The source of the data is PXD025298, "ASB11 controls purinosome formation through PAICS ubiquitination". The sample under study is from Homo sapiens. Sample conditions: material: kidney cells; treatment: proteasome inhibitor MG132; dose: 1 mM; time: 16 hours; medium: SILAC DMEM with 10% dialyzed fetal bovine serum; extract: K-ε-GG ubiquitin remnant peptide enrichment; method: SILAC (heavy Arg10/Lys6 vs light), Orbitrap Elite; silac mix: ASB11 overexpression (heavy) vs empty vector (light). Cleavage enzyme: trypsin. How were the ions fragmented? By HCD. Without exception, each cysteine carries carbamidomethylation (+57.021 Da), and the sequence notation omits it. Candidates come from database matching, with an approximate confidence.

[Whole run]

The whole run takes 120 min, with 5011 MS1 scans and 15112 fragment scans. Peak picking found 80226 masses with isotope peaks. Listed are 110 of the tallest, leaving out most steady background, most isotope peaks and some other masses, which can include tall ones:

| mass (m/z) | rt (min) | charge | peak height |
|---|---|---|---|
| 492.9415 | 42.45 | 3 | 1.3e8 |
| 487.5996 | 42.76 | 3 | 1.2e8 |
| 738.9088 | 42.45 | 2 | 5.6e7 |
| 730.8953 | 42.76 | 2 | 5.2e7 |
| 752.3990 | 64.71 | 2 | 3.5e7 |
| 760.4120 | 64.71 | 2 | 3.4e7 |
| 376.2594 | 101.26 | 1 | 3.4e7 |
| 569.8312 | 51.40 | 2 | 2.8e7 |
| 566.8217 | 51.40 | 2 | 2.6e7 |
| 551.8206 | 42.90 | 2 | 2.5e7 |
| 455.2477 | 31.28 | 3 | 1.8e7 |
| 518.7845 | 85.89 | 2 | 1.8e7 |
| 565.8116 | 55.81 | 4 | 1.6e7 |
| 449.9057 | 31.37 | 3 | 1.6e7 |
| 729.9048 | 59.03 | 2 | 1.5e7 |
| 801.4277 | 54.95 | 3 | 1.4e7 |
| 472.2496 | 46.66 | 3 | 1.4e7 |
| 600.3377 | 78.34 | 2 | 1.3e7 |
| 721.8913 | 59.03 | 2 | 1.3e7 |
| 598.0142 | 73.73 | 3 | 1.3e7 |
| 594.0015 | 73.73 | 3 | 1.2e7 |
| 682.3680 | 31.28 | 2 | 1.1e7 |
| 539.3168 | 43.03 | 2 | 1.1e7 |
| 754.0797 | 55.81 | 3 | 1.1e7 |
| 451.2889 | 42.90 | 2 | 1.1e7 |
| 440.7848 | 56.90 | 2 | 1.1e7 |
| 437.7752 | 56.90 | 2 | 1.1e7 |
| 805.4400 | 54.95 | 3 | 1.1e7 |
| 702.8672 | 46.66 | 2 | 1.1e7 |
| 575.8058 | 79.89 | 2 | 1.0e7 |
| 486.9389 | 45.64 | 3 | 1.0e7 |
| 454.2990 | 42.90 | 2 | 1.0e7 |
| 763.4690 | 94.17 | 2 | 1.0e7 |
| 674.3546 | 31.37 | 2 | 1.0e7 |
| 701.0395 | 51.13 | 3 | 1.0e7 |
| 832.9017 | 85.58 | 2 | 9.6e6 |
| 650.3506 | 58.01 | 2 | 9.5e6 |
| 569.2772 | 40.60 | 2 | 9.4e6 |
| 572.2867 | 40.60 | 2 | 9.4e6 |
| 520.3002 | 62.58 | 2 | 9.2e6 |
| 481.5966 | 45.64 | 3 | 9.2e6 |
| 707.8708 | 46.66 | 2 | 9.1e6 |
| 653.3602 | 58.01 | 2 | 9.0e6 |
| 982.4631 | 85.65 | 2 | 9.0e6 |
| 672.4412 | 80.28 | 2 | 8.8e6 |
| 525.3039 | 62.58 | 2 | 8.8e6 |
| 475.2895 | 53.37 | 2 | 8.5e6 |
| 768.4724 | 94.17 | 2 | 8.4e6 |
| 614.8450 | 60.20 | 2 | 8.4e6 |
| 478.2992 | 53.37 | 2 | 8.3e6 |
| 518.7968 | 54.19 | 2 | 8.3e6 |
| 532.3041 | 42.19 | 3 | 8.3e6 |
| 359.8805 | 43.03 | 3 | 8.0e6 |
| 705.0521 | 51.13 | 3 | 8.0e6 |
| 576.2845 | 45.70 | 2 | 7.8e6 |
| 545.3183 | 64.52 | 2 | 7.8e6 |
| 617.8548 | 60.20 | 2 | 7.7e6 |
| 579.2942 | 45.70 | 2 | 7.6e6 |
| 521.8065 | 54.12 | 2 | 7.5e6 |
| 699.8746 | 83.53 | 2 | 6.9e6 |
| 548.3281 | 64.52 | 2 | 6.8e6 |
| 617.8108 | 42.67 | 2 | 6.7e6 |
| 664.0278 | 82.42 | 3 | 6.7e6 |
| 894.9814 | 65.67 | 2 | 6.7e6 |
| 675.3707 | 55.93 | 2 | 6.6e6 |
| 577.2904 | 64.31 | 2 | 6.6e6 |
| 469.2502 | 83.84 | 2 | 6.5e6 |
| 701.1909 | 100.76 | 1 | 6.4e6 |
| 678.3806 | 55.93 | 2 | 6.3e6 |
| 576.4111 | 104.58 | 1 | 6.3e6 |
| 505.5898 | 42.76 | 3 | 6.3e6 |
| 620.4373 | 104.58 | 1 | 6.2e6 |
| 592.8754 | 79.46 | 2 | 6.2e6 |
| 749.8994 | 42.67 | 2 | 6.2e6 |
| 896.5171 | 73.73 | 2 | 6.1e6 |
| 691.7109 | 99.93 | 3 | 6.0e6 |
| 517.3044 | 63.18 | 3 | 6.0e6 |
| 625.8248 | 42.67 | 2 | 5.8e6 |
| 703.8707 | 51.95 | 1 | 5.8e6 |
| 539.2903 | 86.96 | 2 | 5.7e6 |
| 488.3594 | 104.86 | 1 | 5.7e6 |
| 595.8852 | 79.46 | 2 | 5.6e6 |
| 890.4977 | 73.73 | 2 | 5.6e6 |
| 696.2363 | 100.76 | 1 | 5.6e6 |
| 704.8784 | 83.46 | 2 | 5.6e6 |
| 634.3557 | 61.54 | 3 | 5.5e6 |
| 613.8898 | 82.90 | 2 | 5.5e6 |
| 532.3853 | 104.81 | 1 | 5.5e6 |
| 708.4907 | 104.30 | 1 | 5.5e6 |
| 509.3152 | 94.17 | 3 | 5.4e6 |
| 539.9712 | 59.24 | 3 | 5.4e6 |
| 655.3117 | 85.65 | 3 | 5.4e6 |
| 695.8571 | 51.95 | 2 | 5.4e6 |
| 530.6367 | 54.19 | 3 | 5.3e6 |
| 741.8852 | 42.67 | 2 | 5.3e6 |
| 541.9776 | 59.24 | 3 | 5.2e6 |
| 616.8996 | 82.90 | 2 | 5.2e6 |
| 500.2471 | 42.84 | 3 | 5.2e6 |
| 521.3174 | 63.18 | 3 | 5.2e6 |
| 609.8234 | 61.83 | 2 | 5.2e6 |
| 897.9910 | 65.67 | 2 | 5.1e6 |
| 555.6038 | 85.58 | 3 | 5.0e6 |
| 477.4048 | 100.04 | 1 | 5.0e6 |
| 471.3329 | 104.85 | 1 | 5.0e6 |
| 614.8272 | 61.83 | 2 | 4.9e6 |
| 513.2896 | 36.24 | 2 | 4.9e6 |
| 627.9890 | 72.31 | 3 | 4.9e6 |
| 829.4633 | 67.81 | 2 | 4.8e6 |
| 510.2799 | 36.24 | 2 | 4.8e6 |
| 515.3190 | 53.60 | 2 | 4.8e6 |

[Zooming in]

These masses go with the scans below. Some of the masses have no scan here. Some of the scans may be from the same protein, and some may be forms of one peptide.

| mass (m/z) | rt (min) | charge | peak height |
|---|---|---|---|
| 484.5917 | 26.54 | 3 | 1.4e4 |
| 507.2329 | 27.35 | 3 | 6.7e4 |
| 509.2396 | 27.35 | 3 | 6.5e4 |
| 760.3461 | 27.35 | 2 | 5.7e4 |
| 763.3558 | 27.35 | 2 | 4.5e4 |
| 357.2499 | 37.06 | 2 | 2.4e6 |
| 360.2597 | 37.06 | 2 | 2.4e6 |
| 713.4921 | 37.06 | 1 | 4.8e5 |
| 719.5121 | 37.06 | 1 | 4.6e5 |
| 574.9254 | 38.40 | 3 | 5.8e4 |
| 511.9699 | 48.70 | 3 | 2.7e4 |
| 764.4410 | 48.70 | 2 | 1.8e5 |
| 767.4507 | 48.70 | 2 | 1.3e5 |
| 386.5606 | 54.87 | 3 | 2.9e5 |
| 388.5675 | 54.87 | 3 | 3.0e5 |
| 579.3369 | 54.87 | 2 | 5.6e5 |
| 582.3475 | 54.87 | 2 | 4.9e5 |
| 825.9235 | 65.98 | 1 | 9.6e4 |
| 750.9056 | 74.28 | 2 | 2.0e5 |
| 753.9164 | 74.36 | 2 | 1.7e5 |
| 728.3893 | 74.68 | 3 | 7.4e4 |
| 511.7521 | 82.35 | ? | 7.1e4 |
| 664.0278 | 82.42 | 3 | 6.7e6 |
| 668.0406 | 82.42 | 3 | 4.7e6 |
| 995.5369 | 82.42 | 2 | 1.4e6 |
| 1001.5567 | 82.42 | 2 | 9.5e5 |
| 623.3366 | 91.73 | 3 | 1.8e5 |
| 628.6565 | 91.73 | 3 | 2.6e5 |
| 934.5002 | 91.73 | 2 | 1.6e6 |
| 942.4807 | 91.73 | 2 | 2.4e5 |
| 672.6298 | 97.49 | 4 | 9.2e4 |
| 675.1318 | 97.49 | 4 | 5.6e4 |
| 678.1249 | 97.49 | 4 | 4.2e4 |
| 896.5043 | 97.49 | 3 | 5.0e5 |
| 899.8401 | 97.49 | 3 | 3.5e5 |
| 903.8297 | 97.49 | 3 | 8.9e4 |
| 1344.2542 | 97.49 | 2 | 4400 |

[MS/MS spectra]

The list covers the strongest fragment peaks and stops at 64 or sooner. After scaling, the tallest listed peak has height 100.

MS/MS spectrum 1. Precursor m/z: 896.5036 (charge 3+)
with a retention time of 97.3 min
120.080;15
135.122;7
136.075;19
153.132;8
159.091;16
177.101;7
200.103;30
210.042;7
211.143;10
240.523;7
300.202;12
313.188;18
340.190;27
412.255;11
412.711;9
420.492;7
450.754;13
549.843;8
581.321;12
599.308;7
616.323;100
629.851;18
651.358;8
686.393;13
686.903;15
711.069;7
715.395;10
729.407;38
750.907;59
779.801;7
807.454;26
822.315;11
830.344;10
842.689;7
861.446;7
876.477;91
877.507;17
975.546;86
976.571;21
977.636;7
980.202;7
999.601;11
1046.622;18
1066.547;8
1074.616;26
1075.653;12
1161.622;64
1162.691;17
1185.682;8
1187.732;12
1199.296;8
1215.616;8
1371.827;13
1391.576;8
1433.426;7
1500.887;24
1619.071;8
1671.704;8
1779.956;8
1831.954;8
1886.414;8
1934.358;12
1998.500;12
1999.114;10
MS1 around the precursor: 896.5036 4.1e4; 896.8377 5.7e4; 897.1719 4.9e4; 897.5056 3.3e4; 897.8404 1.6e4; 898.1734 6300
Peptide matches:
1. AQLVVIAHDVDPIELVVFLPALCR 99%
Source protein: Large ribosomal subunit protein eL8 (RPL7A, P62424)
Peaks accounted for: y5 (616.323) | y7 (876.477) | y8 (975.546) | b11 (1161.622) | b14^2+ (750.907) | y6 (729.407) | b2 (200.103) | int PIE (340.190) | y9 (1074.616) | b15^2+ (807.454) | b3 (313.188) | b12^2+ (629.851) | b10 (1046.622) | F immonium (120.080) | b13^2+ 13C (686.903) | b13^2+ (686.393) | b11^2+ (581.321) | b4 (412.255) | int PI (211.143) | y5-17 (599.308)

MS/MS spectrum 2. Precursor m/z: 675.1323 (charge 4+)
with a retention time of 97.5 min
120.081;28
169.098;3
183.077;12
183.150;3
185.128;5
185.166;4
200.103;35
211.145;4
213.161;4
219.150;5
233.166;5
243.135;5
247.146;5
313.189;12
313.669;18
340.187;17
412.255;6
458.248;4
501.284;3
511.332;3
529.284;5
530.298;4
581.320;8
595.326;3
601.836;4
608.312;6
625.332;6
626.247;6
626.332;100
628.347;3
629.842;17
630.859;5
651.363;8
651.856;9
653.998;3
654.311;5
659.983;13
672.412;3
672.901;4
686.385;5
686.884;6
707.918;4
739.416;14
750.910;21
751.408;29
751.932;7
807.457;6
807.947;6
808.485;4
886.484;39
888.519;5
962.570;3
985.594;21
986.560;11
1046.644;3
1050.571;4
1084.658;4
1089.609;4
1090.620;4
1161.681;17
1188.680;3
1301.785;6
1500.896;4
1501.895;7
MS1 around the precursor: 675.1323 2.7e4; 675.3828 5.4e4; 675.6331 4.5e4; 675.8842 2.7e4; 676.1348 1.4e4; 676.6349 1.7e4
Against scan 1, the neutral mass is about 10.01 Da heavier. Shared peaks include that scan's b2, b3, b4, b11^2+, b12^2+, b13^2+, b14^2+ and b15^2+. Moved by the same mass: that scan's y5 to 626.332, y6 to 739.416, y7 to 886.484.
Peptide matches:
1. AQLVVIAHDVDPIELVVFLPALCR[Label:13C(6)15N(4)] 99%
Source protein: Large ribosomal subunit protein eL8 (RPL7A, P62424)
Peaks accounted for: y5 (626.332) | y7 (886.484) | b2 (200.103) | b14^2+ 13C (751.408) | F immonium (120.081) | b14^2+ (750.910) | y5^2+ (313.669) | b12^2+ (629.842) | int PIE (340.187) | y6 (739.416) | b3 (313.189) | b2-17 (183.077) | b11^2+ (581.320) | b15^2+ 13C (807.947) | b13^2+ 13C (686.884) | b4 (412.255) | b15^2+ (807.457) | b13^2+ (686.385) | y4 (529.284) | int VF (247.146) | y1 (185.128) | int VF-28 (219.150) | int IE (243.135) | int LV (213.161) | int LV-28 (185.166) | y3 (458.248) | int PI (211.145) | int PI-28 (183.150) | b5 (511.332) | int PA (169.098)

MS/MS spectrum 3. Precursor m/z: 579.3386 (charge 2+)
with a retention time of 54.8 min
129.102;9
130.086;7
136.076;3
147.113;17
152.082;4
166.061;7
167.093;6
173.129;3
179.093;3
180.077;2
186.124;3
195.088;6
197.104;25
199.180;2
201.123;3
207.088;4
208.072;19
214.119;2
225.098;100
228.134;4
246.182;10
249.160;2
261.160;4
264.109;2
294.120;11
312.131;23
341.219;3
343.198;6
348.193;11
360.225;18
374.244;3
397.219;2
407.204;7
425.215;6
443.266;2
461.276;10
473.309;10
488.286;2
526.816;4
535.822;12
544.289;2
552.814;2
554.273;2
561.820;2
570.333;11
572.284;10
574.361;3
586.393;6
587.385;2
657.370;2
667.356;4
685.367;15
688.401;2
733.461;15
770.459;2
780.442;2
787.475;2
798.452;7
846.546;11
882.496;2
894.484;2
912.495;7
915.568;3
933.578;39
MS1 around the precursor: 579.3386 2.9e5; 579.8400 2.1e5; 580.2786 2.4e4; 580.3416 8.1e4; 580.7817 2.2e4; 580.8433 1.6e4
Peptide matches:
1. SHSIFLINVK 99%
Source protein: Kinesin-1 heavy chain (KIF5B, P33176)
Peaks accounted for: b2 (225.098) | y8 (933.578) | a2 (197.104) | b3 (312.131) | y3 (360.225) | y1 (147.113) | b6 (685.367) | y6 (733.461) | y9^2+ (535.822) | y7 (846.546) | b3-18 (294.120) | int SIF (348.193) | precursor-18^2+ (570.333) | int SIFL (461.276) | y2 (246.182) | y4 (473.309) | b5 (572.284) | y1-18 (129.102) | b4-18 (407.204) | b7 (798.452) | y1-17 (130.086) | b8 (912.495) | y5 (586.393) | b4 (425.215) | int IN (228.134) | y9-18^2+ (526.816) | int IF (261.160) | b6-18 (667.356) | b2-18 (207.088) | int IFL (374.244) | int SI (201.123) | int NV-28 (186.124) | int LIN (341.219) | int SI-28 (173.129) | y8-18 (915.568) | b7-18 (780.442) | int FLIN (488.286) | b8-18 (894.484) | a5 (544.289) | a4 (397.219) | a6 (657.370) | int NV (214.119) | b5-18 (554.273) | a7 (770.459)

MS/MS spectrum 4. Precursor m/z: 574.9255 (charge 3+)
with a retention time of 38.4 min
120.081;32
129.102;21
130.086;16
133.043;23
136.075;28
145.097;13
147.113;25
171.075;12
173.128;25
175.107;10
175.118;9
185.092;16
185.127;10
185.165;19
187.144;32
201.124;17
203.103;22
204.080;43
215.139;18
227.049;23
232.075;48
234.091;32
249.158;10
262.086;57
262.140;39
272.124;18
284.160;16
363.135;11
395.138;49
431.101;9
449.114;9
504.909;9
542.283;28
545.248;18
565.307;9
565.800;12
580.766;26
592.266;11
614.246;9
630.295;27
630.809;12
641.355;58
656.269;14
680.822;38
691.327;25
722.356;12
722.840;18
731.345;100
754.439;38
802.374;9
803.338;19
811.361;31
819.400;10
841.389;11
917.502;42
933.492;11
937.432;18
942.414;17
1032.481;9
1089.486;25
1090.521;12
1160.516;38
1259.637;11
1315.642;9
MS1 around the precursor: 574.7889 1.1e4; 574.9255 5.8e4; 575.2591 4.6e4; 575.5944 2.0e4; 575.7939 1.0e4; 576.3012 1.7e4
Peptide matches: no reliable match

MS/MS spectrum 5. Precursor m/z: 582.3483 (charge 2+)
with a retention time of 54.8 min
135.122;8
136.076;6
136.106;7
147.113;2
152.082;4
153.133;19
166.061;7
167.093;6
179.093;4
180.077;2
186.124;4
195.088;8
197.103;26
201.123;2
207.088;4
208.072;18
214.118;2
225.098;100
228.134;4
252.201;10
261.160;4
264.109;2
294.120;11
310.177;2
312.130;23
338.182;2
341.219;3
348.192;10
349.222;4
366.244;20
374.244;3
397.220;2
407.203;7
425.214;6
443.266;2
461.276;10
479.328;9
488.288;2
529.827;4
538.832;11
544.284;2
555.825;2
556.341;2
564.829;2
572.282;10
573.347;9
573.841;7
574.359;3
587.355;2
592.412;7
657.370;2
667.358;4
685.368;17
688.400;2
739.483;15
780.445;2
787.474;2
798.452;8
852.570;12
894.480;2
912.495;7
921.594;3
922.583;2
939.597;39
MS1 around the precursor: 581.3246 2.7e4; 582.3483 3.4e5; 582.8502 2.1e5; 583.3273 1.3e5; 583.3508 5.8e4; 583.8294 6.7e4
Compared with scan 3, this peptide measures about 6.02 Da heavier. Shared peaks include scan 3's b2, b3, b4, b5, b6, b7 and b8. Shifted by that mass: that scan's y1 to 153.133, y2 to 252.201, y3 to 366.244, y4 to 479.328, y5 to 592.412.
Peptide matches:
1. SHSIFLINVK[Label:13C(6)] 99%
Source protein: Kinesin-1 heavy chain (KIF5B, P33176)
Peaks accounted for: b2 (225.098) | y8 (939.597) | a2 (197.103) | b3 (312.130) | y3 (366.244) | y1 (153.133) | b6 (685.368) | y6 (739.483) | y7 (852.570) | b3-18 (294.120) | y9^2+ (538.832) | b5 (572.282) | int SIF (348.192) | y2 (252.201) | int SIFL (461.276) | precursor-18^2+ (573.347) | y4 (479.328) | b7 (798.452) | y1-18 (135.122) | y5 (592.412) | y1-17 (136.106) | b8 (912.495) | b4-18 (407.203) | precursor-18^2+ 13C (573.841) | b4 (425.214) | y9-18^2+ (529.827) | int IF (261.160) | b6-18 (667.358) | int IN (228.134) | int NV-28 (186.124) | b2-18 (207.088) | int IFL (374.244) | int LIN (341.219) | y8-18 (921.594) | int SI (201.123) | b8-18 (894.480) | a6 (657.370) | int FLIN (488.288) | y8-18 13C (922.583) | a5 (544.284) | b7-18 (780.445) | a4 (397.220) | int NV (214.118) | int HSI (338.182)

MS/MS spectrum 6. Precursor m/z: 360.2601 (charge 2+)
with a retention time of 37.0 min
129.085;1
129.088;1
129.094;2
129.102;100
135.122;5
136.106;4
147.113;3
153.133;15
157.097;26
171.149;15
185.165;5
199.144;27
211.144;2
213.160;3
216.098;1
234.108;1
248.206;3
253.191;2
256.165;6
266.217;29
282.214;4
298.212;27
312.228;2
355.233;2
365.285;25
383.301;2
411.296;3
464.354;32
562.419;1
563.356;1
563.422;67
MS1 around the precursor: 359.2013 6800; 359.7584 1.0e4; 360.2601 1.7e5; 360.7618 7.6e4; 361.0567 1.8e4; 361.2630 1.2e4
Peptide matches:
1. GVVVVIK[Label:13C(6)] 99%
Source protein: Large ribosomal subunit protein eL28 (RPL28, P46779)
Peaks accounted for: a2 (129.102) | y5 (563.422) | y4 (464.354) | y2 (266.217) | int VV (199.144) | int VVV (298.212) | b2 (157.097) | y3 (365.285) | int VV-28 (171.149) | y1 (153.133) | b3 (256.165) | int VI-28 (185.165) | y1-18 (135.122) | y5^2+ (282.214) | y1-17 (136.106) | int VI (213.160) | int VVVI (411.296) | y2-18 (248.206) | b4 (355.233) | int VVI (312.228)

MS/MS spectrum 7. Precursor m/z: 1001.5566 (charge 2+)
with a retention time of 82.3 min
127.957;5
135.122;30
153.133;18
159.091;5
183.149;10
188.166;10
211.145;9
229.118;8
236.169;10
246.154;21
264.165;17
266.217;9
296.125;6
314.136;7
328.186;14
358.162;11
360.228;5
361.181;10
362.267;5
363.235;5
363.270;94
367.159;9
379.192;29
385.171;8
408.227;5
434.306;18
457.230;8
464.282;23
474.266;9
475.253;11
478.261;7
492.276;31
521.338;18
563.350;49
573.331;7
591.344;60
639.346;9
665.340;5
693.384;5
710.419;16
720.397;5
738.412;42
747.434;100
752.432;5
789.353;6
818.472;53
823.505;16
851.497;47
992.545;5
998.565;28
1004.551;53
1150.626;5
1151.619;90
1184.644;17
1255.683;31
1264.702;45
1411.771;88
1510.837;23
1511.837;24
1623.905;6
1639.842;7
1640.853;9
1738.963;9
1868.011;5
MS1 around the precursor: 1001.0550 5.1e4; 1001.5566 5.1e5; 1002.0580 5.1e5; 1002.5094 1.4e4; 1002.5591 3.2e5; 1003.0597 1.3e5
Peptide matches:
1. K[Label:13C(6)]EDLVFIFWAPESAPLK[Label:13C(6)] 99%
Source protein: Cofilin-1 (CFL1, P23528) (or a close relative)
Peaks accounted for: y7 (747.434) | y3 (363.270) | y10 (1151.619) | y12 (1411.771) | b5 (591.344) | y8 (818.472) | y9 (1004.551) | a5 (563.350) | b7 (851.497) | y11 (1264.702) | b6 (738.412) | b10 (1255.683) | b4 (492.276) | y1-18 (135.122) | b3 (379.192) | b8 (998.565) | y13 13C (1511.837) | a4 (464.282) | y13 (1510.837) | b2-18 (246.154) | y4 (434.306) | y5 (521.338) | y1 (153.133) | b2 (264.165) | b9 (1184.644) | a6 (710.419) | a7 (823.505) | int DLV (328.186) | int EDL (358.162) | b4-17 (475.253) | int PL-28 (183.149) | b3-18 (361.181) | a2 (236.169) | y2 (266.217) | b14 13C (1640.853) | int PL (211.145) | b4-18 (474.266) | y15 (1738.963) | int DL (229.118) | int EDLV (457.230) | int APES (385.171) | b5-18 (573.331) | b14 (1639.842) | int PES (314.136) | int PES-18 (296.125) | b6-18 (720.397) | precursor-18^2+ (992.545) | int LVF (360.228) | int FIF (408.227) | W immonium (159.091)

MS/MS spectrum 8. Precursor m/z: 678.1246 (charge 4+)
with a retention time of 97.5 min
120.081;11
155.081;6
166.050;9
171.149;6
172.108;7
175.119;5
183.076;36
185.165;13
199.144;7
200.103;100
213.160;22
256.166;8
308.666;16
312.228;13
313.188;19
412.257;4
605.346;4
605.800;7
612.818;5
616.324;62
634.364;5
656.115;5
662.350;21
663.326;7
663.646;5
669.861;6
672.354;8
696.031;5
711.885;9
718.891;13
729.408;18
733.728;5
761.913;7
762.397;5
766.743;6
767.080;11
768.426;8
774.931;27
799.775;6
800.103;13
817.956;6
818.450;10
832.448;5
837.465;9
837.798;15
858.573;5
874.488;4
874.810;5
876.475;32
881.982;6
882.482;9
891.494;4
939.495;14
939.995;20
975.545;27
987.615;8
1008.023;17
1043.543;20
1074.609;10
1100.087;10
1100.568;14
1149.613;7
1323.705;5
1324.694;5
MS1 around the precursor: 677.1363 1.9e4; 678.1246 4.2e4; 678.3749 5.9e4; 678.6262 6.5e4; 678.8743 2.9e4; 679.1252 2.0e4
Against scan 1, the neutral mass is about 21.98 Da heavier. The peaks in common include that scan's b2, b3, b4, y5, y6, y7, y8 and y9.
Peptide matches:
1. AQLVVIAHDVDPIELVVFLPALCR, carrying a sodium ion in place of a proton (+21.982 Da) at an undetermined site 90%
Source protein: Large ribosomal subunit protein eL8 (RPL7A, P62424)
Peaks accounted for: b2 (200.103) | y5 (616.324) | b2-17 (183.076) | y7 (876.475) | y13^2+ (774.931) | y8 (975.545) | int LV (213.160) | y16^2+ 13C (939.995) | y18^2+ (1043.543) | b3 (313.188) | y6 (729.408) | y17^2+ (1008.023) | y5^2+ (308.666) | y22^3+ 13C (837.798) | y16^2+ (939.495) | int LV-28 (185.165) | y21^3+ 13C (800.103) | int LVV (312.228) | F immonium (120.081) | y20^3+ 13C (767.080) | y9 (1074.609) | y19^2+ (1100.087) | y15^2+ 13C (882.482) | y22^3+ (837.465) | y17^3+ (672.354) | int VV (199.144) | y20^2+ (1149.613) | a2 (172.108) | y15^2+ (881.982) | y20^3+ (766.743) | y11^2+ (669.861) | y21^3+ (799.775) | int VV-28 (171.149) | y14^2+ (832.448) | y18^3+ (696.031) | y19^3+ (733.728) | y1 (175.119) | b4 (412.257)

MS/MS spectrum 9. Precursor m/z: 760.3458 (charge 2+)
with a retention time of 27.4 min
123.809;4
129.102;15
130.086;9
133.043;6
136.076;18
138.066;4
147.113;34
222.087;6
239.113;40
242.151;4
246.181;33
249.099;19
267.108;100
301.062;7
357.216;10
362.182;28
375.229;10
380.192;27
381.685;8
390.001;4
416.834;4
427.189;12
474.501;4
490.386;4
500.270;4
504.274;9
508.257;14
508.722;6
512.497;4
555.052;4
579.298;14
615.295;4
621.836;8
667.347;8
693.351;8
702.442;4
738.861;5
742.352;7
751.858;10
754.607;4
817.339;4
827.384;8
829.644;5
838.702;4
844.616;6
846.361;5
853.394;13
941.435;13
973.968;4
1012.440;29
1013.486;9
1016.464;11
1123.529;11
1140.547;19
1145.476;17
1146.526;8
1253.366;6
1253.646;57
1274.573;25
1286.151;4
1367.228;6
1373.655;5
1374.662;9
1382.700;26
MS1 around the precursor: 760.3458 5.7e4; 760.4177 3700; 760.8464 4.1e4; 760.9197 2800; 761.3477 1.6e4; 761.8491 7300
Peptide matches:
1. HELQANCYEEVK 99%
Source protein: Cofilin-1 (CFL1, P23528)
Peaks accounted for: b2 (267.108) | y10 (1253.646) | a2 (239.113) | y1 (147.113) | y2 (246.181) | y8 (1012.440) | b3-18 (362.182) | b3 (380.192) | b10 (1274.573) | y9 (1140.547) | b2-18 (249.099) | Y immonium (136.076) | b9 (1145.476) | y1-18 (129.102) | b4 (508.257) | b5 (579.298) | b7 (853.394) | y7 (941.435) | b7^2+ (427.189) | b8 (1016.464) | y9-17 (1123.529) | y3-18 (357.216) | precursor-17^2+ (751.858) | y3 (375.229) | y1-17 (130.086) | y4 (504.274) | y6 (827.384) | y5 (667.347) | b6 (693.351) | C(cam) immonium (133.043) | b8^2+ (508.722) | int LQ (242.151)

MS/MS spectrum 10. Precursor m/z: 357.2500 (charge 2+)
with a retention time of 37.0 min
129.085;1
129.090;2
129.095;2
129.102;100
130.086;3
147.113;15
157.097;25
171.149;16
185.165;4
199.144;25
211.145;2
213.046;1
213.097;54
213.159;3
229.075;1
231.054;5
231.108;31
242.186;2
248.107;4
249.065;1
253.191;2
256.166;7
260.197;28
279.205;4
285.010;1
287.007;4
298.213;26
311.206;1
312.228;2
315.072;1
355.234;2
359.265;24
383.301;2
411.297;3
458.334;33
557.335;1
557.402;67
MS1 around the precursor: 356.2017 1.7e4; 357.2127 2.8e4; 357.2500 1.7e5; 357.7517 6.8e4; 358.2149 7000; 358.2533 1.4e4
Compared with scan 6, this peptide measures about 6.02 Da lighter. Recurring here: scan 6's b2, b3 and b4. Shifted by that mass: scan 6's y1 to 147.113, y2 to 260.197, y3 to 359.265, y4 to 458.334, y5 to 557.402.
Peptide matches:
1. GVVVVIK 99%
Source protein: Large ribosomal subunit protein eL28 (RPL28, P46779)
Peaks accounted for: a2 (129.102) | y5 (557.402) | y4 (458.334) | y2 (260.197) | int VVV (298.213) | int VV (199.144) | b2 (157.097) | y3 (359.265) | int VV-28 (171.149) | y1 (147.113) | b3 (256.166) | y5^2+ (279.205) | int VI-28 (185.165) | int VVVI (411.297) | y1-17 (130.086) | int VI (213.159) | y2-18 (242.186) | int VVI (312.228) | b4 (355.234)

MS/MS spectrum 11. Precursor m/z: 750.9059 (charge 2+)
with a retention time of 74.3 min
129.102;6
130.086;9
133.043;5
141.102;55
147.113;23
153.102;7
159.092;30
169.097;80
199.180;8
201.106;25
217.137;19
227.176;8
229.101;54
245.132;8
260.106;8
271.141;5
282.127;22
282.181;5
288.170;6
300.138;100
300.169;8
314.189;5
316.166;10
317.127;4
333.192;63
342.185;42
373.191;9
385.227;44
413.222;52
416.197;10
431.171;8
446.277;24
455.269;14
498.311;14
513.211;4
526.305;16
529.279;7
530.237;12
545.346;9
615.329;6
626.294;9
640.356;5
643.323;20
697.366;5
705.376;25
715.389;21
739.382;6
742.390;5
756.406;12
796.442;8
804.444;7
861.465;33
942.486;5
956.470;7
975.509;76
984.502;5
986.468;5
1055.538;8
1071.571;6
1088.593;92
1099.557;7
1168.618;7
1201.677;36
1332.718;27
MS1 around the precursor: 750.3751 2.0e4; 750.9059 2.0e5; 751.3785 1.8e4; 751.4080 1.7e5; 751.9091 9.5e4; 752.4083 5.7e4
Peptide matches:
1. APMILNGVCVIWK 99%
Source protein: Core-binding factor subunit beta (CBFB, Q13951)
Peaks accounted for: b3 (300.138) | y9 (1088.593) | b2 (169.097) | y8 (975.509) | y2 (333.192) | a2 (141.102) | int PM (229.101) | b4 (413.222) | a4 (385.227) | int PMI (342.185) | y10 (1201.677) | y7 (861.465) | W immonium (159.092) | y11 (1332.718) | int PM-28 (201.106) | y5 (705.376) | y3 (446.277) | y1 (147.113) | b3-18 (282.127) | y12^2+ (715.389) | int MI-28 (217.137) | b5 (526.305) | a5 (498.311) | int PMIL (455.269) | y2-17 (316.166) | int GVCV (416.197) | y4 (545.346) | y1-17 (130.086) | int CVI (373.191) | int IL-28 (199.180) | int MI (245.132) | int IW (300.169) | b10 (1055.538) | b8 (796.442) | int VC (260.106) | int IL (227.176) | int NGVC (431.171) | y6 (804.444) | b11 (1168.618) | b9 (956.470) | y9-17 (1071.571) | y1-18 (129.102) | int NGV (271.141) | C(cam) immonium (133.043) | precursor-17^2+ (742.390) | b7 (697.366) | int GVC (317.127)

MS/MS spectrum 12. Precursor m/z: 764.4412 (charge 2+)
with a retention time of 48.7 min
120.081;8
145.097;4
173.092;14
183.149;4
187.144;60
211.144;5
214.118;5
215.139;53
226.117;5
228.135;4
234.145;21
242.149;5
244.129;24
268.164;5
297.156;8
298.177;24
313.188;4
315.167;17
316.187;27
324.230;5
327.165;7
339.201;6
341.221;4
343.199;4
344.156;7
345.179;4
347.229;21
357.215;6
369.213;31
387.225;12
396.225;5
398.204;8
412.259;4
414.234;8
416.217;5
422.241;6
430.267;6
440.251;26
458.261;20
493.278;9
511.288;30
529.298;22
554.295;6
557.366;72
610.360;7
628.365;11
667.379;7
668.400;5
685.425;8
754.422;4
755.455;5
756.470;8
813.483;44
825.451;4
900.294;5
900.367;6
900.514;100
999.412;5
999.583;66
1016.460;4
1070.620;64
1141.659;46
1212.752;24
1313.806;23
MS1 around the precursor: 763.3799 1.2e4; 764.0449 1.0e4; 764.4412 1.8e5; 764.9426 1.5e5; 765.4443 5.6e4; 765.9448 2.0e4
Peptide matches:
1. TLTAAAVSGAQPILSK 99%
Source protein: Perilipin-3 (PLIN3, O60664)
Peaks accounted for: y9 (900.514) | y5 (557.366) | y10 (999.583) | y11 (1070.620) | a2 (187.144) | b2 (215.139) | y12 (1141.659) | y8 (813.483) | b4-18 (369.213) | b6-18 (511.288) | b3 (316.187) | b5-18 (440.251) | b3-18 (298.177) | int TAA (244.129) | b6 (529.298) | y2 (234.145) | y3 (347.229) | b5 (458.261) | int TAAA (315.167) | int TA (173.092) | b4 (387.225) | b7 (628.365) | y6 (685.425) | int AQP (297.156) | b7-18 (610.360) | int SGAQ (344.156) | a5 (430.267) | int QPI (339.201) | int LTAA (357.215) | y6-17 (668.400) | int PI (211.144) | int QP (226.117) | int AAV (242.149) | int AAA (214.118) | int PIL (324.230) | int AAAV (313.188) | int PI-28 (183.149) | b10-18 (825.451) | int TA-28 (145.097)

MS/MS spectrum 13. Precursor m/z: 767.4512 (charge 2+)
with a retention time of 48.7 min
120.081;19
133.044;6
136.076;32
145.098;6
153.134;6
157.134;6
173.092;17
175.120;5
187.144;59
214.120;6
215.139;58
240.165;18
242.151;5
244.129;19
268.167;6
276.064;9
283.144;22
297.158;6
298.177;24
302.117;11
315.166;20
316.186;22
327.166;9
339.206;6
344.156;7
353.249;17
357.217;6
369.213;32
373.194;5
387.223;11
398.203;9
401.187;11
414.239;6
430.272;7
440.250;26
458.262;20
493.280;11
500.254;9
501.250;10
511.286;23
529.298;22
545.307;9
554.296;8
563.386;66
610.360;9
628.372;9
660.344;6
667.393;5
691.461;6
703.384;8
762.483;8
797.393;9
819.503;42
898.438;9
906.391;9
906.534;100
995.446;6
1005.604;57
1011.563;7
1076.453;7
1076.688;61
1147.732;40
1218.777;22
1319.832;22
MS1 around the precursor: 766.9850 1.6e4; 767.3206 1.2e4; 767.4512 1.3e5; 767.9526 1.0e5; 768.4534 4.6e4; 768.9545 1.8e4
Against scan 12, this peptide measures about 6.02 Da heavier. The peaks in common include that scan's b2, b3, b4, b5, b6 and b7. Shifted by that mass: that scan's y2 to 240.165, y3 to 353.249, y5 to 563.386, y8 to 819.503, y9 to 906.534.
Peptide matches:
1. TLTAAAVSGAQPILSK[Label:13C(6)] 99%
Source protein: Perilipin-3 (PLIN3, O60664)
Peaks accounted for: y9 (906.534) | y5 (563.386) | a2 (187.144) | b2 (215.139) | y10 (1005.604) | y8 (819.503) | b4-18 (369.213) | b5-18 (440.250) | b3-18 (298.177) | b6-18 (511.286) | b6 (529.298) | b3 (316.186) | int TAAA (315.166) | b5 (458.262) | int TAA (244.129) | y2 (240.165) | y3 (353.249) | int TA (173.092) | b4 (387.223) | b7 (628.372) | b7-18 (610.360) | y7 (762.483) | int SGAQ (344.156) | a5 (430.272) | int TA-28 (145.098) | int LTAA (357.217) | y1 (153.134) | int AAA (214.120) | int AQP (297.158) | int QPI (339.206) | int AAV (242.151)

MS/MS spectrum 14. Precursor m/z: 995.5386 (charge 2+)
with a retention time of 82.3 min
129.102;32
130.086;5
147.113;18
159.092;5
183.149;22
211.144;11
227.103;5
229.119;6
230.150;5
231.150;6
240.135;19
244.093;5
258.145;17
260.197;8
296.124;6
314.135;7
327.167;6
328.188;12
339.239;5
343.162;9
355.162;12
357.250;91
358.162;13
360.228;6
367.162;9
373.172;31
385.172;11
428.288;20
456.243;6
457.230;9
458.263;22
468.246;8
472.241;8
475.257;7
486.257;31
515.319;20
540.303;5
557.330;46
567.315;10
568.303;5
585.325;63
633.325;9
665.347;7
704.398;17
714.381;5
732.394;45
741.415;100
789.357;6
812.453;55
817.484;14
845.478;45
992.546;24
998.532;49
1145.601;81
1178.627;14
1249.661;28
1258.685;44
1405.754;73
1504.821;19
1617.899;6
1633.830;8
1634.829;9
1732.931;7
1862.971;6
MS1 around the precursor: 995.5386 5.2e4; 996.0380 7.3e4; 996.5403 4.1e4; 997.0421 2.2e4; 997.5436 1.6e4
Peptide matches:
1. KEDLVFIFWAPESAPLK 99%
Source protein: Cofilin-1 (CFL1, P23528) (or a close relative)
Peaks accounted for: y7 (741.415) | y3 (357.250) | y10 (1145.601) | y12 (1405.754) | b5 (585.325) | y8 (812.453) | y9 (998.532) | a5 (557.330) | b6 (732.394) | b7 (845.478) | y11 (1258.685) | y1-18 (129.102) | b3 (373.172) | b4 (486.257) | b10 (1249.661) | b8 (992.546) | int PL-28 (183.149) | a4 (458.263) | y4 (428.288) | y5 (515.319) | y13 (1504.821) | b2-18 (240.135) | y1 (147.113) | b2 (258.145) | a6 (704.398) | b9 (1178.627) | a7 (817.484) | int EDL (358.162) | b3-18 (355.162) | int DLV (328.188) | int PL (211.144) | int APES (385.172) | b5-18 (567.315) | b14 13C (1634.829) | int EDLV (457.230) | b4-18 (468.246) | b14 (1633.830) | y2 (260.197) | int DLVF (475.257) | b11-17^2+ (665.347) | int PES (314.135) | y15 (1732.931) | int DL (229.119) | int PES-18 (296.124) | int LVF (360.228) | y14 (1617.899) | y3-18 (339.239) | a2 (230.150) | int PE (227.103) | y1-17 (130.086) | W immonium (159.092) | b6-18 (714.381) | b5-17 (568.303)

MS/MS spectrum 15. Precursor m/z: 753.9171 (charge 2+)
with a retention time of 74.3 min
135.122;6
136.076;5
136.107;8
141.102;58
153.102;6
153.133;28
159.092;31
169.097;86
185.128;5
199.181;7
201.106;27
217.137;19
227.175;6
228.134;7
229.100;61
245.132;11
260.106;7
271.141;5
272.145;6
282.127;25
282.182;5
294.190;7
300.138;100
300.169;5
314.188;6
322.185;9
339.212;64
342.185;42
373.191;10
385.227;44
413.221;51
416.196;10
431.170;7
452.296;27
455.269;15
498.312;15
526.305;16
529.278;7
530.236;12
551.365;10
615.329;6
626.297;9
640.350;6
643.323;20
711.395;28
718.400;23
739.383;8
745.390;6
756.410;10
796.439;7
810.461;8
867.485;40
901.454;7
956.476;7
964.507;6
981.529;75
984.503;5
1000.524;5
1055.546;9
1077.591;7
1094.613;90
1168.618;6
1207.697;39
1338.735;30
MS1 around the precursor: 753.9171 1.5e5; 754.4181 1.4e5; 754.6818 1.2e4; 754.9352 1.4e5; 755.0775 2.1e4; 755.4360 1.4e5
Compared with scan 11, this peptide measures about 6.02 Da heavier. Recurring here: that scan's b2, b3, b4, b5, b8, b9, b10 and b11. Moved by the same mass: that scan's y1 to 153.133, y2 to 339.212, y3 to 452.296, y4 to 551.365, y5 to 711.395.
Peptide matches:
1. APMILNGVCVIWK[Label:13C(6)] 99%
Source protein: Core-binding factor subunit beta (CBFB, Q13951)
Peaks accounted for: b3 (300.138) | y9 (1094.613) | b2 (169.097) | y8 (981.529) | y2 (339.212) | int PM (229.100) | a2 (141.102) | b4 (413.221) | a4 (385.227) | int PMI (342.185) | y7 (867.485) | y10 (1207.697) | W immonium (159.092) | y11 (1338.735) | y5 (711.395) | y1 (153.133) | int PM-28 (201.106) | y3 (452.296) | b3-18 (282.127) | y12^2+ (718.400) | int MI-28 (217.137) | b5 (526.305) | a5 (498.312) | int PMIL (455.269) | int MI (245.132) | y4 (551.365) | int CVI (373.191) | int GVCV (416.196) | b10 (1055.546) | y2-17 (322.185) | y6 (810.461) | y1-17 (136.107) | y9-17 (1077.591) | int NGVC (431.170) | int IL-28 (199.181) | int LN (228.134) | b9 (956.476) | int VC (260.106) | b8 (796.439) | b11 (1168.618) | b6 (640.350) | y8-17 (964.507) | int IL (227.175) | y1-18 (135.122) | a3 (272.145) | int IW (300.169) | int NGV (271.141)

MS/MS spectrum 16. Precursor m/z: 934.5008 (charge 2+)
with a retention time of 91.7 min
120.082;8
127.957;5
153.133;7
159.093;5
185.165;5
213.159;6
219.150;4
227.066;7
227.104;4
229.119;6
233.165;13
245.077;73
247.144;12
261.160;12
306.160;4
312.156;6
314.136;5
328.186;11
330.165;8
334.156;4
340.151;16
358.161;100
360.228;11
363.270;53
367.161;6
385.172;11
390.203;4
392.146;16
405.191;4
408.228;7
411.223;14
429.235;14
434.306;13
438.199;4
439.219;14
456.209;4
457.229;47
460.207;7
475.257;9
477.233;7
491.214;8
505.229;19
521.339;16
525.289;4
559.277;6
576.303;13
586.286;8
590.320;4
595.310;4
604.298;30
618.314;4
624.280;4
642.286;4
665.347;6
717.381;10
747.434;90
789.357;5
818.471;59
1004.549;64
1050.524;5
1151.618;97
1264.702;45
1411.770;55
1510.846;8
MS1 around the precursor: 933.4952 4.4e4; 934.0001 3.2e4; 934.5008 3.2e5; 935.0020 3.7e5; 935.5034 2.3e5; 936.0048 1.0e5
Relative to scan 7, this peptide measures about 134.11 Da lighter. The peaks in common include scan 7's y5, y7, y8, y9, y10, y11, y12 and y13. Moved by the same mass: scan 7's b3 to 245.077 (b2 here), b4 to 358.161 (b3 here), b5 to 457.229 (b4 here), b6 to 604.298 (b5 here), b7 to 717.381 (b6 here).
Peptide matches:
1. EDLVFIFWAPESAPLK[Label:13C(6)] 99%
Source protein: Cofilin-1 (CFL1, P23528) (or a close relative)
Peaks accounted for: b3 (358.161) | y10 (1151.618) | y7 (747.434) | b2 (245.077) | y9 (1004.549) | y8 (818.471) | y12 (1411.770) | y3 (363.270) | b4 (457.229) | y11 (1264.702) | b5 (604.298) | b3-18 (340.151) | y5 (521.339) | b4-18 (439.219) | a4 (429.235) | a5 (576.303) | int FI-28 (233.165) | y4 (434.306) | int VF (247.144) | int FI (261.160) | int DLV (328.186) | int APES (385.172) | int LVF (360.228) | b6 (717.381) | int DLVF (475.257) | b5-18 (586.286) | F immonium (120.082) | a3 (330.165) | y13 (1510.846) | b2-18 (227.066) | int FIF (408.228) | y1 (153.133) | int DL (229.119) | int LV (213.159) | int PES (314.136) | int LV-28 (185.165) | b8 (1050.524) | W immonium (159.093) | int PESAPL (595.310) | int FWA (405.191) | int FW-28 (306.160) | int PE (227.104) | int VF-28 (219.150) | int FW (334.156)

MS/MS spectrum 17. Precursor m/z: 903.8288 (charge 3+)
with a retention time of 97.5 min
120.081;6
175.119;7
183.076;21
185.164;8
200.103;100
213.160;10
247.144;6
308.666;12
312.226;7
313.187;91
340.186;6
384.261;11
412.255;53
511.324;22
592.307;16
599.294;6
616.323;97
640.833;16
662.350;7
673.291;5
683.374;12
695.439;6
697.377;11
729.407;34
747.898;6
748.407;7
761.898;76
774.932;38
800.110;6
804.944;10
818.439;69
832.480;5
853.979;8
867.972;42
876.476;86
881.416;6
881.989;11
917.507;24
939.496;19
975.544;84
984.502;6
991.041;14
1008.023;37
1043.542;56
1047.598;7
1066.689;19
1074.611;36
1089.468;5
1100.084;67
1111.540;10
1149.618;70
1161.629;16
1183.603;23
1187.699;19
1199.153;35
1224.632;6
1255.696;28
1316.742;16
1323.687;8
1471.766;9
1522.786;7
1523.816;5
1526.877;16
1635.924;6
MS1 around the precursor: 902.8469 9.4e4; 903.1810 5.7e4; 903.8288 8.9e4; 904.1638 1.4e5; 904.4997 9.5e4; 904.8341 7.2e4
Same neutral mass as scan 8, in a different charge state and at about the same time. A modification may sit on another residue here, which would move the fragments between the two sites. The peaks in common include that scan's y8, y9, y15^2+, y16^2+, y17^2+, y18^2+, y19^2+ and y20^2+.
Peptide matches:
1. AQLVVIAHDVDPIELVVFLPALCR, carrying a sodium ion in place of a proton (+21.982 Da) at an undetermined site 90%
Source protein: Large ribosomal subunit protein eL8 (RPL7A, P62424)
Peaks accounted for: b2 (200.103) | y5 (616.323) | b3 (313.187) | y7 (876.476) | y8 (975.544) | b14^2+ (761.898) | y20^2+ (1149.618) | b15^2+ (818.439) | y19^2+ (1100.084) | y18^2+ (1043.542) | b4 (412.255) | b16^2+ (867.972) | y17^2+ (1008.023) | y9 (1074.611) | y21^2+ (1199.153) | y6 (729.407) | y22^2+ (1255.696) | b17^2+ (917.507) | b11 (1183.603) | b5 (511.324) | b2-17 (183.076) | y16^2+ (939.496) | y10 (1187.699) | y11 (1316.742) | b12^2+ (640.833) | y13 (1526.877) | b11^2+ (592.307) | b18^2+ (991.041) | y5^2+ (308.666) | a4 (384.261) | b13^2+ (697.377) | y15^2+ (881.989) | int LV (213.160) | int LV-28 (185.164) | b14 (1522.786) | y1 (175.119) | int LVV (312.226) | y5-17 (599.294) | int VF (247.144) | int PIE (340.186) | F immonium (120.081) | b7 (695.439)

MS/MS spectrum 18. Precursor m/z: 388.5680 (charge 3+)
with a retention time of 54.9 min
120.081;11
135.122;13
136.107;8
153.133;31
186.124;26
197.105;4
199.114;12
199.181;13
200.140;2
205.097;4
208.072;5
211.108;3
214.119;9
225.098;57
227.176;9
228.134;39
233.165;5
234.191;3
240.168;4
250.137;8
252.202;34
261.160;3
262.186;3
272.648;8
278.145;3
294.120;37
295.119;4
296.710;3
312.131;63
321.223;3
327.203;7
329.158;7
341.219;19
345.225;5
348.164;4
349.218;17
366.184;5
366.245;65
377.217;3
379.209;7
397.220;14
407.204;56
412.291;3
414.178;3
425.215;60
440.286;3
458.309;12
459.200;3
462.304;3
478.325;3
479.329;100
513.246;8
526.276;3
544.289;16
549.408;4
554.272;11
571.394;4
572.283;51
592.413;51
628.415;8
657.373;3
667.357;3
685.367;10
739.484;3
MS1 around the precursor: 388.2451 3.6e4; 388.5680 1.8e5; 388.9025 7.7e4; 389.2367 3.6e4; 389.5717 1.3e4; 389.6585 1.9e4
Same neutral mass as scan 5, in a different charge state and at about the same time. Recurring here: scan 5's b5, b6, y1, y2, y3, y4, y5 and y6.
Peptide matches:
1. SHSIFLINVK[Label:13C(6)] 99%
Source protein: Kinesin-1 heavy chain (KIF5B, P33176)
Peaks accounted for: y4 (479.329) | y3 (366.245) | b3 (312.131) | b4 (425.215) | b2 (225.098) | b4-18 (407.204) | b5 (572.283) | y5 (592.413) | int IN (228.134) | b3-18 (294.120) | y2 (252.202) | y1 (153.133) | int NV-28 (186.124) | int LIN (341.219) | y3-17 (349.218) | a5 (544.289) | a4 (397.220) | int LI-28 (199.181) | y1-18 (135.122) | F immonium (120.081) | b5-18 (554.272) | b6 (685.367) | int LI (227.176) | int NV (214.119) | y1-17 (136.107) | int INV (327.203) | int IF-28 (233.165) | a2 (197.105) | y4^2+ (240.168) | b3-18 13C (295.119) | b6-18 (667.357) | y5^2+ (296.710) | a6 (657.373) | y6 (739.484) | y2-18 (234.191) | int LINV (440.286) | y4-17 (462.304) | int IF (261.160) | int IN-28 (200.140)

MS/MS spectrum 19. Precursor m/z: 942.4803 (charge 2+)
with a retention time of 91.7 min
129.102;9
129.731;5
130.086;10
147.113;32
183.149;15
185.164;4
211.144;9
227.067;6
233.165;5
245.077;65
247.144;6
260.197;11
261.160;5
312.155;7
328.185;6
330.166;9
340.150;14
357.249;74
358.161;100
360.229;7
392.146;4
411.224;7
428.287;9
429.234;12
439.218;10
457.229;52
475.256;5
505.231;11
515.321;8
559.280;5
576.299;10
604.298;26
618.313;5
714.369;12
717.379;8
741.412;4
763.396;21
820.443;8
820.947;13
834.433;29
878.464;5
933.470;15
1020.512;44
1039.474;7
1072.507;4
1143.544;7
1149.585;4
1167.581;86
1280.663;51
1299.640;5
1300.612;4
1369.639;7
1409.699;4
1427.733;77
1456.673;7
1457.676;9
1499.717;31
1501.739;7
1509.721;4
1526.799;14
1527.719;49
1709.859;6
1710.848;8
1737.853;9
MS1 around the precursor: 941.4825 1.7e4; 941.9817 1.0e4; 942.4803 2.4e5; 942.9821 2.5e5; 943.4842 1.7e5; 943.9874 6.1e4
Against scan 16, this peptide measures about 15.96 Da heavier. Recurring here: scan 16's b2, b3, b4, b5 and b6. Moved by the same mass: that scan's y7 to 763.396, y8 to 834.433, y9 to 1020.512, y10 to 1167.581, y11 to 1280.663.
Peptide matches:
1. EDLVFIFWAPESAPLK plus a sodium ion in place of a proton (+21.982 Da), site not determined 90%
Source protein: Cofilin-1 (CFL1, P23528) (or a close relative)
Peaks accounted for: b3 (358.161) | y10 (1167.581) | y12 (1427.733) | y3 (357.249) | b2 (245.077) | b4 (457.229) | y11 (1280.663) | b13 (1527.719) | y9 (1020.512) | y1 (147.113) | a13 (1499.717) | y8 (834.433) | b5 (604.298) | y7 (763.396) | int PL-28 (183.149) | precursor-18^2+ (933.470) | y13 (1526.799) | b3-18 (340.150) | y14^2+ 13C (820.947) | y12^2+ (714.369) | a4 (429.234) | y2 (260.197) | y1-17 (130.086) | b4-18 (439.218) | a5 (576.299) | b15 (1737.853) | a3 (330.166) | int PL (211.144) | b12 13C (1457.676) | y1-18 (129.102) | y4 (428.287) | y14^2+ (820.443) | y5 (515.321) | b6 (717.379) | a15 13C (1710.848) | b11 (1369.639) | int LVF (360.229) | b12 (1456.673) | a15 (1709.859) | int VF (247.144) | b2-18 (227.067) | int DLV (328.185) | int FI (261.160) | int FI-28 (233.165) | int DLVF (475.256)

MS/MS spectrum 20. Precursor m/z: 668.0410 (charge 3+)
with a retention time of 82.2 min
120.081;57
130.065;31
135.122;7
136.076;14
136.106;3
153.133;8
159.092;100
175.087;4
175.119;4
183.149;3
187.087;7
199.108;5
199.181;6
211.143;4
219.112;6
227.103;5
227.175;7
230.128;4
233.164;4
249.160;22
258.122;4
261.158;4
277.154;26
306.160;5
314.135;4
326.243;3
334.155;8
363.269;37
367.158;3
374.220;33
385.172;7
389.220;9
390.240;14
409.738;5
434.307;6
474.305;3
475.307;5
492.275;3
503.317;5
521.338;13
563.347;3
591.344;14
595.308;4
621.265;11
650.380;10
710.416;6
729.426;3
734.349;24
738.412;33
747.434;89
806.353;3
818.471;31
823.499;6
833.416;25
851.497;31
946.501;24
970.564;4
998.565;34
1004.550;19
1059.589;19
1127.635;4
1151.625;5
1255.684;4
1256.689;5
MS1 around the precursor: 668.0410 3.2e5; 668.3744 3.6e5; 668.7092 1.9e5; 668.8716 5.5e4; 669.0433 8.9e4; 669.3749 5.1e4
Same neutral mass as scan 7, at another charge and at about the same time. Recurring here: that scan's y1, y3, y4, y5, y7, y8, y9 and y10.
Peptide matches:
1. K[Label:13C(6)]EDLVFIFWAPESAPLK[Label:13C(6)] 99%
Source protein: Cofilin-1 (CFL1, P23528) (or a close relative)
Peaks accounted for: W immonium (159.092) | y7 (747.434) | F immonium (120.081) | y3 (363.269) | b8 (998.565) | b6 (738.412) | y7^2+ (374.220) | y8 (818.471) | b7 (851.497) | y9 (1004.550) | b5 (591.344) | y5 (521.338) | y6 (650.380) | y1 (153.133) | int FW (334.155) | y1-18 (135.122) | int APES (385.172) | y4 (434.307) | a7 (823.499) | a6 (710.416) | int PE (227.103) | y10 (1151.625) | int PE-28 (199.108) | y8^2+ (409.738) | int FW-28 (306.160) | b10 13C (1256.689) | b10 (1255.684) | a8 (970.564) | int PES (314.135) | int FI (261.158) | int WA-28 (230.128) | int FI-28 (233.164) | int PESAPL (595.308) | int PL (211.143) | int WA (258.122) | b4 (492.275) | int PL-28 (183.149) | a5 (563.347) | y7-18 (729.426) | y1-17 (136.106)

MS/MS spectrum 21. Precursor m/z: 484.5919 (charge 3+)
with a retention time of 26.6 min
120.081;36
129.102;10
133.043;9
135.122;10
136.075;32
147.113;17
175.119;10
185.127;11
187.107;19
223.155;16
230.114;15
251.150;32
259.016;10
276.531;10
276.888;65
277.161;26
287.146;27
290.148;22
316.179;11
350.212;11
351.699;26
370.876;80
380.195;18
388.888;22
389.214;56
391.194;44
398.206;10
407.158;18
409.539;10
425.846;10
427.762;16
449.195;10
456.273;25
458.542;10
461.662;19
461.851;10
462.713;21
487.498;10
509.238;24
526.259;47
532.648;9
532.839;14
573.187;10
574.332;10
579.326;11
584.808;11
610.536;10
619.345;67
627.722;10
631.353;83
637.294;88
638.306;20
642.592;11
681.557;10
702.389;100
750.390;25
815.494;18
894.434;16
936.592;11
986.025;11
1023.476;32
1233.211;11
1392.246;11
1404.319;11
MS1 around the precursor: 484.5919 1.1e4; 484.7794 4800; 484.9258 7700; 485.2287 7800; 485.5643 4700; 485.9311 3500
Peptide matches:
1. HLEEQIAK[GG]VDR 99%
Source protein: Kinetochore protein NDC80 homolog (NDC80, O14777)
Peaks accounted for: y5 (702.389) | b5 (637.294) | y4 (631.353) | y3 (389.214) | b2 (251.150) | y5^2+ (351.699) | b6 (750.390) | b4 (509.238) | y2 (290.148) | b5 13C (638.306) | b3 (380.195) | a2 (223.155) | y4^2+ (316.179) | y1 (175.119)

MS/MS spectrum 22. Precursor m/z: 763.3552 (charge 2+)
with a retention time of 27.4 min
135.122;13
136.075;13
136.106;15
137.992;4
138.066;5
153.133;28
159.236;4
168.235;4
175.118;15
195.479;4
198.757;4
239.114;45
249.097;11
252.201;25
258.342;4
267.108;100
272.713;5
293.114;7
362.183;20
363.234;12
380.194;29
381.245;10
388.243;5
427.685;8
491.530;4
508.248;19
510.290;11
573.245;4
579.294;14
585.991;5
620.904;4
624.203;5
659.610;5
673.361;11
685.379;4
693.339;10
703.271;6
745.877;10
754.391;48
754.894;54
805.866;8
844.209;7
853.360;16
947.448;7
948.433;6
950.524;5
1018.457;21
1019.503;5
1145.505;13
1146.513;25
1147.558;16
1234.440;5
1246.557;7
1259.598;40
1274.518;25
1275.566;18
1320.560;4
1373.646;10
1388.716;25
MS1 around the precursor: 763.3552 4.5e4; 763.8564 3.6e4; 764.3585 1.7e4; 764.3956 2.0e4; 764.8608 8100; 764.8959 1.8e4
Compared with scan 9, the neutral mass is about 6.02 Da heavier. Shared peaks include scan 9's b2, b3, b4, b5 and b6. Moved by the same mass: scan 9's y1 to 153.133, y2 to 252.201, y3 to 381.245, y4 to 510.290, y5 to 673.361.
Peptide matches:
1. HELQANCYEEVK[Label:13C(6)] 99%
Source protein: Cofilin-1 (CFL1, P23528)
Peaks accounted for: b2 (267.108) | a2 (239.114) | y10 (1259.598) | b3 (380.194) | y1 (153.133) | b10 (1274.518) | y2 (252.201) | y9 (1146.513) | y8 (1018.457) | b3-18 (362.183) | b4 (508.248) | b7 (853.360) | y1-17 (136.106) | b5 (579.294) | y1-18 (135.122) | b9 (1145.505) | Y immonium (136.075) | y3-18 (363.234) | y4 (510.290) | y5 (673.361) | b2-18 (249.097) | y3 (381.245) | b6 (693.339) | y7 (947.448) | int YE (293.114) | b9^2+ (573.245)

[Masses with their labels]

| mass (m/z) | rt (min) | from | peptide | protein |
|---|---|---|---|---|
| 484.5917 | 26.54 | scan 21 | HLEEQIAK[GG]VDR | NDC80 |
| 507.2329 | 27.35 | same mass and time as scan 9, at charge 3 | HELQANCYEEVK | CFL1 |
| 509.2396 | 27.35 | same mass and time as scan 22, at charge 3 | HELQANCYEEVK[Label:13C(6)] | CFL1 |
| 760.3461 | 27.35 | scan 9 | HELQANCYEEVK | CFL1 |
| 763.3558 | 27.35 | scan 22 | HELQANCYEEVK[Label:13C(6)] | CFL1 |
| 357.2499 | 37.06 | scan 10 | GVVVVIK | RPL28 |
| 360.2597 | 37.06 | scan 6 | GVVVVIK[Label:13C(6)] | RPL28 |
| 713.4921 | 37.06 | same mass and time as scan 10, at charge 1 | GVVVVIK | RPL28 |
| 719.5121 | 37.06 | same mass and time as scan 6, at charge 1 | GVVVVIK[Label:13C(6)] | RPL28 |
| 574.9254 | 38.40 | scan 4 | not assigned | - |
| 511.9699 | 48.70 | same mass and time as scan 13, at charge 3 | TLTAAAVSGAQPILSK[Label:13C(6)] | PLIN3 |
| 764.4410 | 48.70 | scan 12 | TLTAAAVSGAQPILSK | PLIN3 |
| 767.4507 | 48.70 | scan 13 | TLTAAAVSGAQPILSK[Label:13C(6)] | PLIN3 |
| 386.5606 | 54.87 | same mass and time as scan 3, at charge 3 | SHSIFLINVK | KIF5B |
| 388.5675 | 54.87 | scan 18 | SHSIFLINVK[Label:13C(6)] | KIF5B |
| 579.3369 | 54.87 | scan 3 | SHSIFLINVK | KIF5B |
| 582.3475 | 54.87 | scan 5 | SHSIFLINVK[Label:13C(6)] | KIF5B |
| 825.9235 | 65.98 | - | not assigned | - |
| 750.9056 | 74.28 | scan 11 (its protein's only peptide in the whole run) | APMILNGVCVIWK | CBFB (rests on one peptide) |
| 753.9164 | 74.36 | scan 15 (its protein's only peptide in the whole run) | APMILNGVCVIWK[Label:13C(6)] | CBFB (rests on one peptide) |
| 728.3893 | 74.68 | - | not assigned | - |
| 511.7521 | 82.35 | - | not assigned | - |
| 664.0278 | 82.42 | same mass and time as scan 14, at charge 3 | KEDLVFIFWAPESAPLK | CFL1 (or a close relative) |
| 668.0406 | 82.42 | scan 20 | K[Label:13C(6)]EDLVFIFWAPESAPLK[Label:13C(6)] | CFL1 (or a close relative) |
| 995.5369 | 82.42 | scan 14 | KEDLVFIFWAPESAPLK | CFL1 (or a close relative) |
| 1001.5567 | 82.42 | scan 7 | K[Label:13C(6)]EDLVFIFWAPESAPLK[Label:13C(6)] | CFL1 (or a close relative) |
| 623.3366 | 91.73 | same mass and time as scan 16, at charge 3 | EDLVFIFWAPESAPLK[Label:13C(6)] | CFL1 (or a close relative) |
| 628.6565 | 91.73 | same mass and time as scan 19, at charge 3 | EDLVFIFWAPESAPLK plus a sodium ion in place of a proton (+21.982 Da), site not determined | CFL1 (or a close relative) |
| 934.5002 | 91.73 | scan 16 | EDLVFIFWAPESAPLK[Label:13C(6)] | CFL1 (or a close relative) |
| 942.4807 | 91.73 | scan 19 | EDLVFIFWAPESAPLK plus a sodium ion in place of a proton (+21.982 Da), site not determined | CFL1 (or a close relative) |
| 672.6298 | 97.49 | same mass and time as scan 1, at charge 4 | AQLVVIAHDVDPIELVVFLPALCR | RPL7A |
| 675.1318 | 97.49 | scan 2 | AQLVVIAHDVDPIELVVFLPALCR[Label:13C(6)15N(4)] | RPL7A |
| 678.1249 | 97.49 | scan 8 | AQLVVIAHDVDPIELVVFLPALCR with a sodium ion in place of a proton (+21.982 Da) (unlocalised) | RPL7A |
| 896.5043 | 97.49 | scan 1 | AQLVVIAHDVDPIELVVFLPALCR | RPL7A |
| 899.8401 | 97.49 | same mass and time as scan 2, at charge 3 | AQLVVIAHDVDPIELVVFLPALCR[Label:13C(6)15N(4)] | RPL7A |
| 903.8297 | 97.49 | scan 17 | AQLVVIAHDVDPIELVVFLPALCR with a sodium ion in place of a proton (+21.982 Da); the site is not settled | RPL7A |
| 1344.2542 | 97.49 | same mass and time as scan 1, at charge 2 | AQLVVIAHDVDPIELVVFLPALCR | RPL7A |

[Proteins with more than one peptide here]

- Scans 7, 9, 14, 16, 19, 20 and 22: 3 peptides of Cofilin-1 (CFL1, P23528). These scans cover residues 96-112 and 133-144 of its 166 residues. 2 of the peptides could also come from a close relative.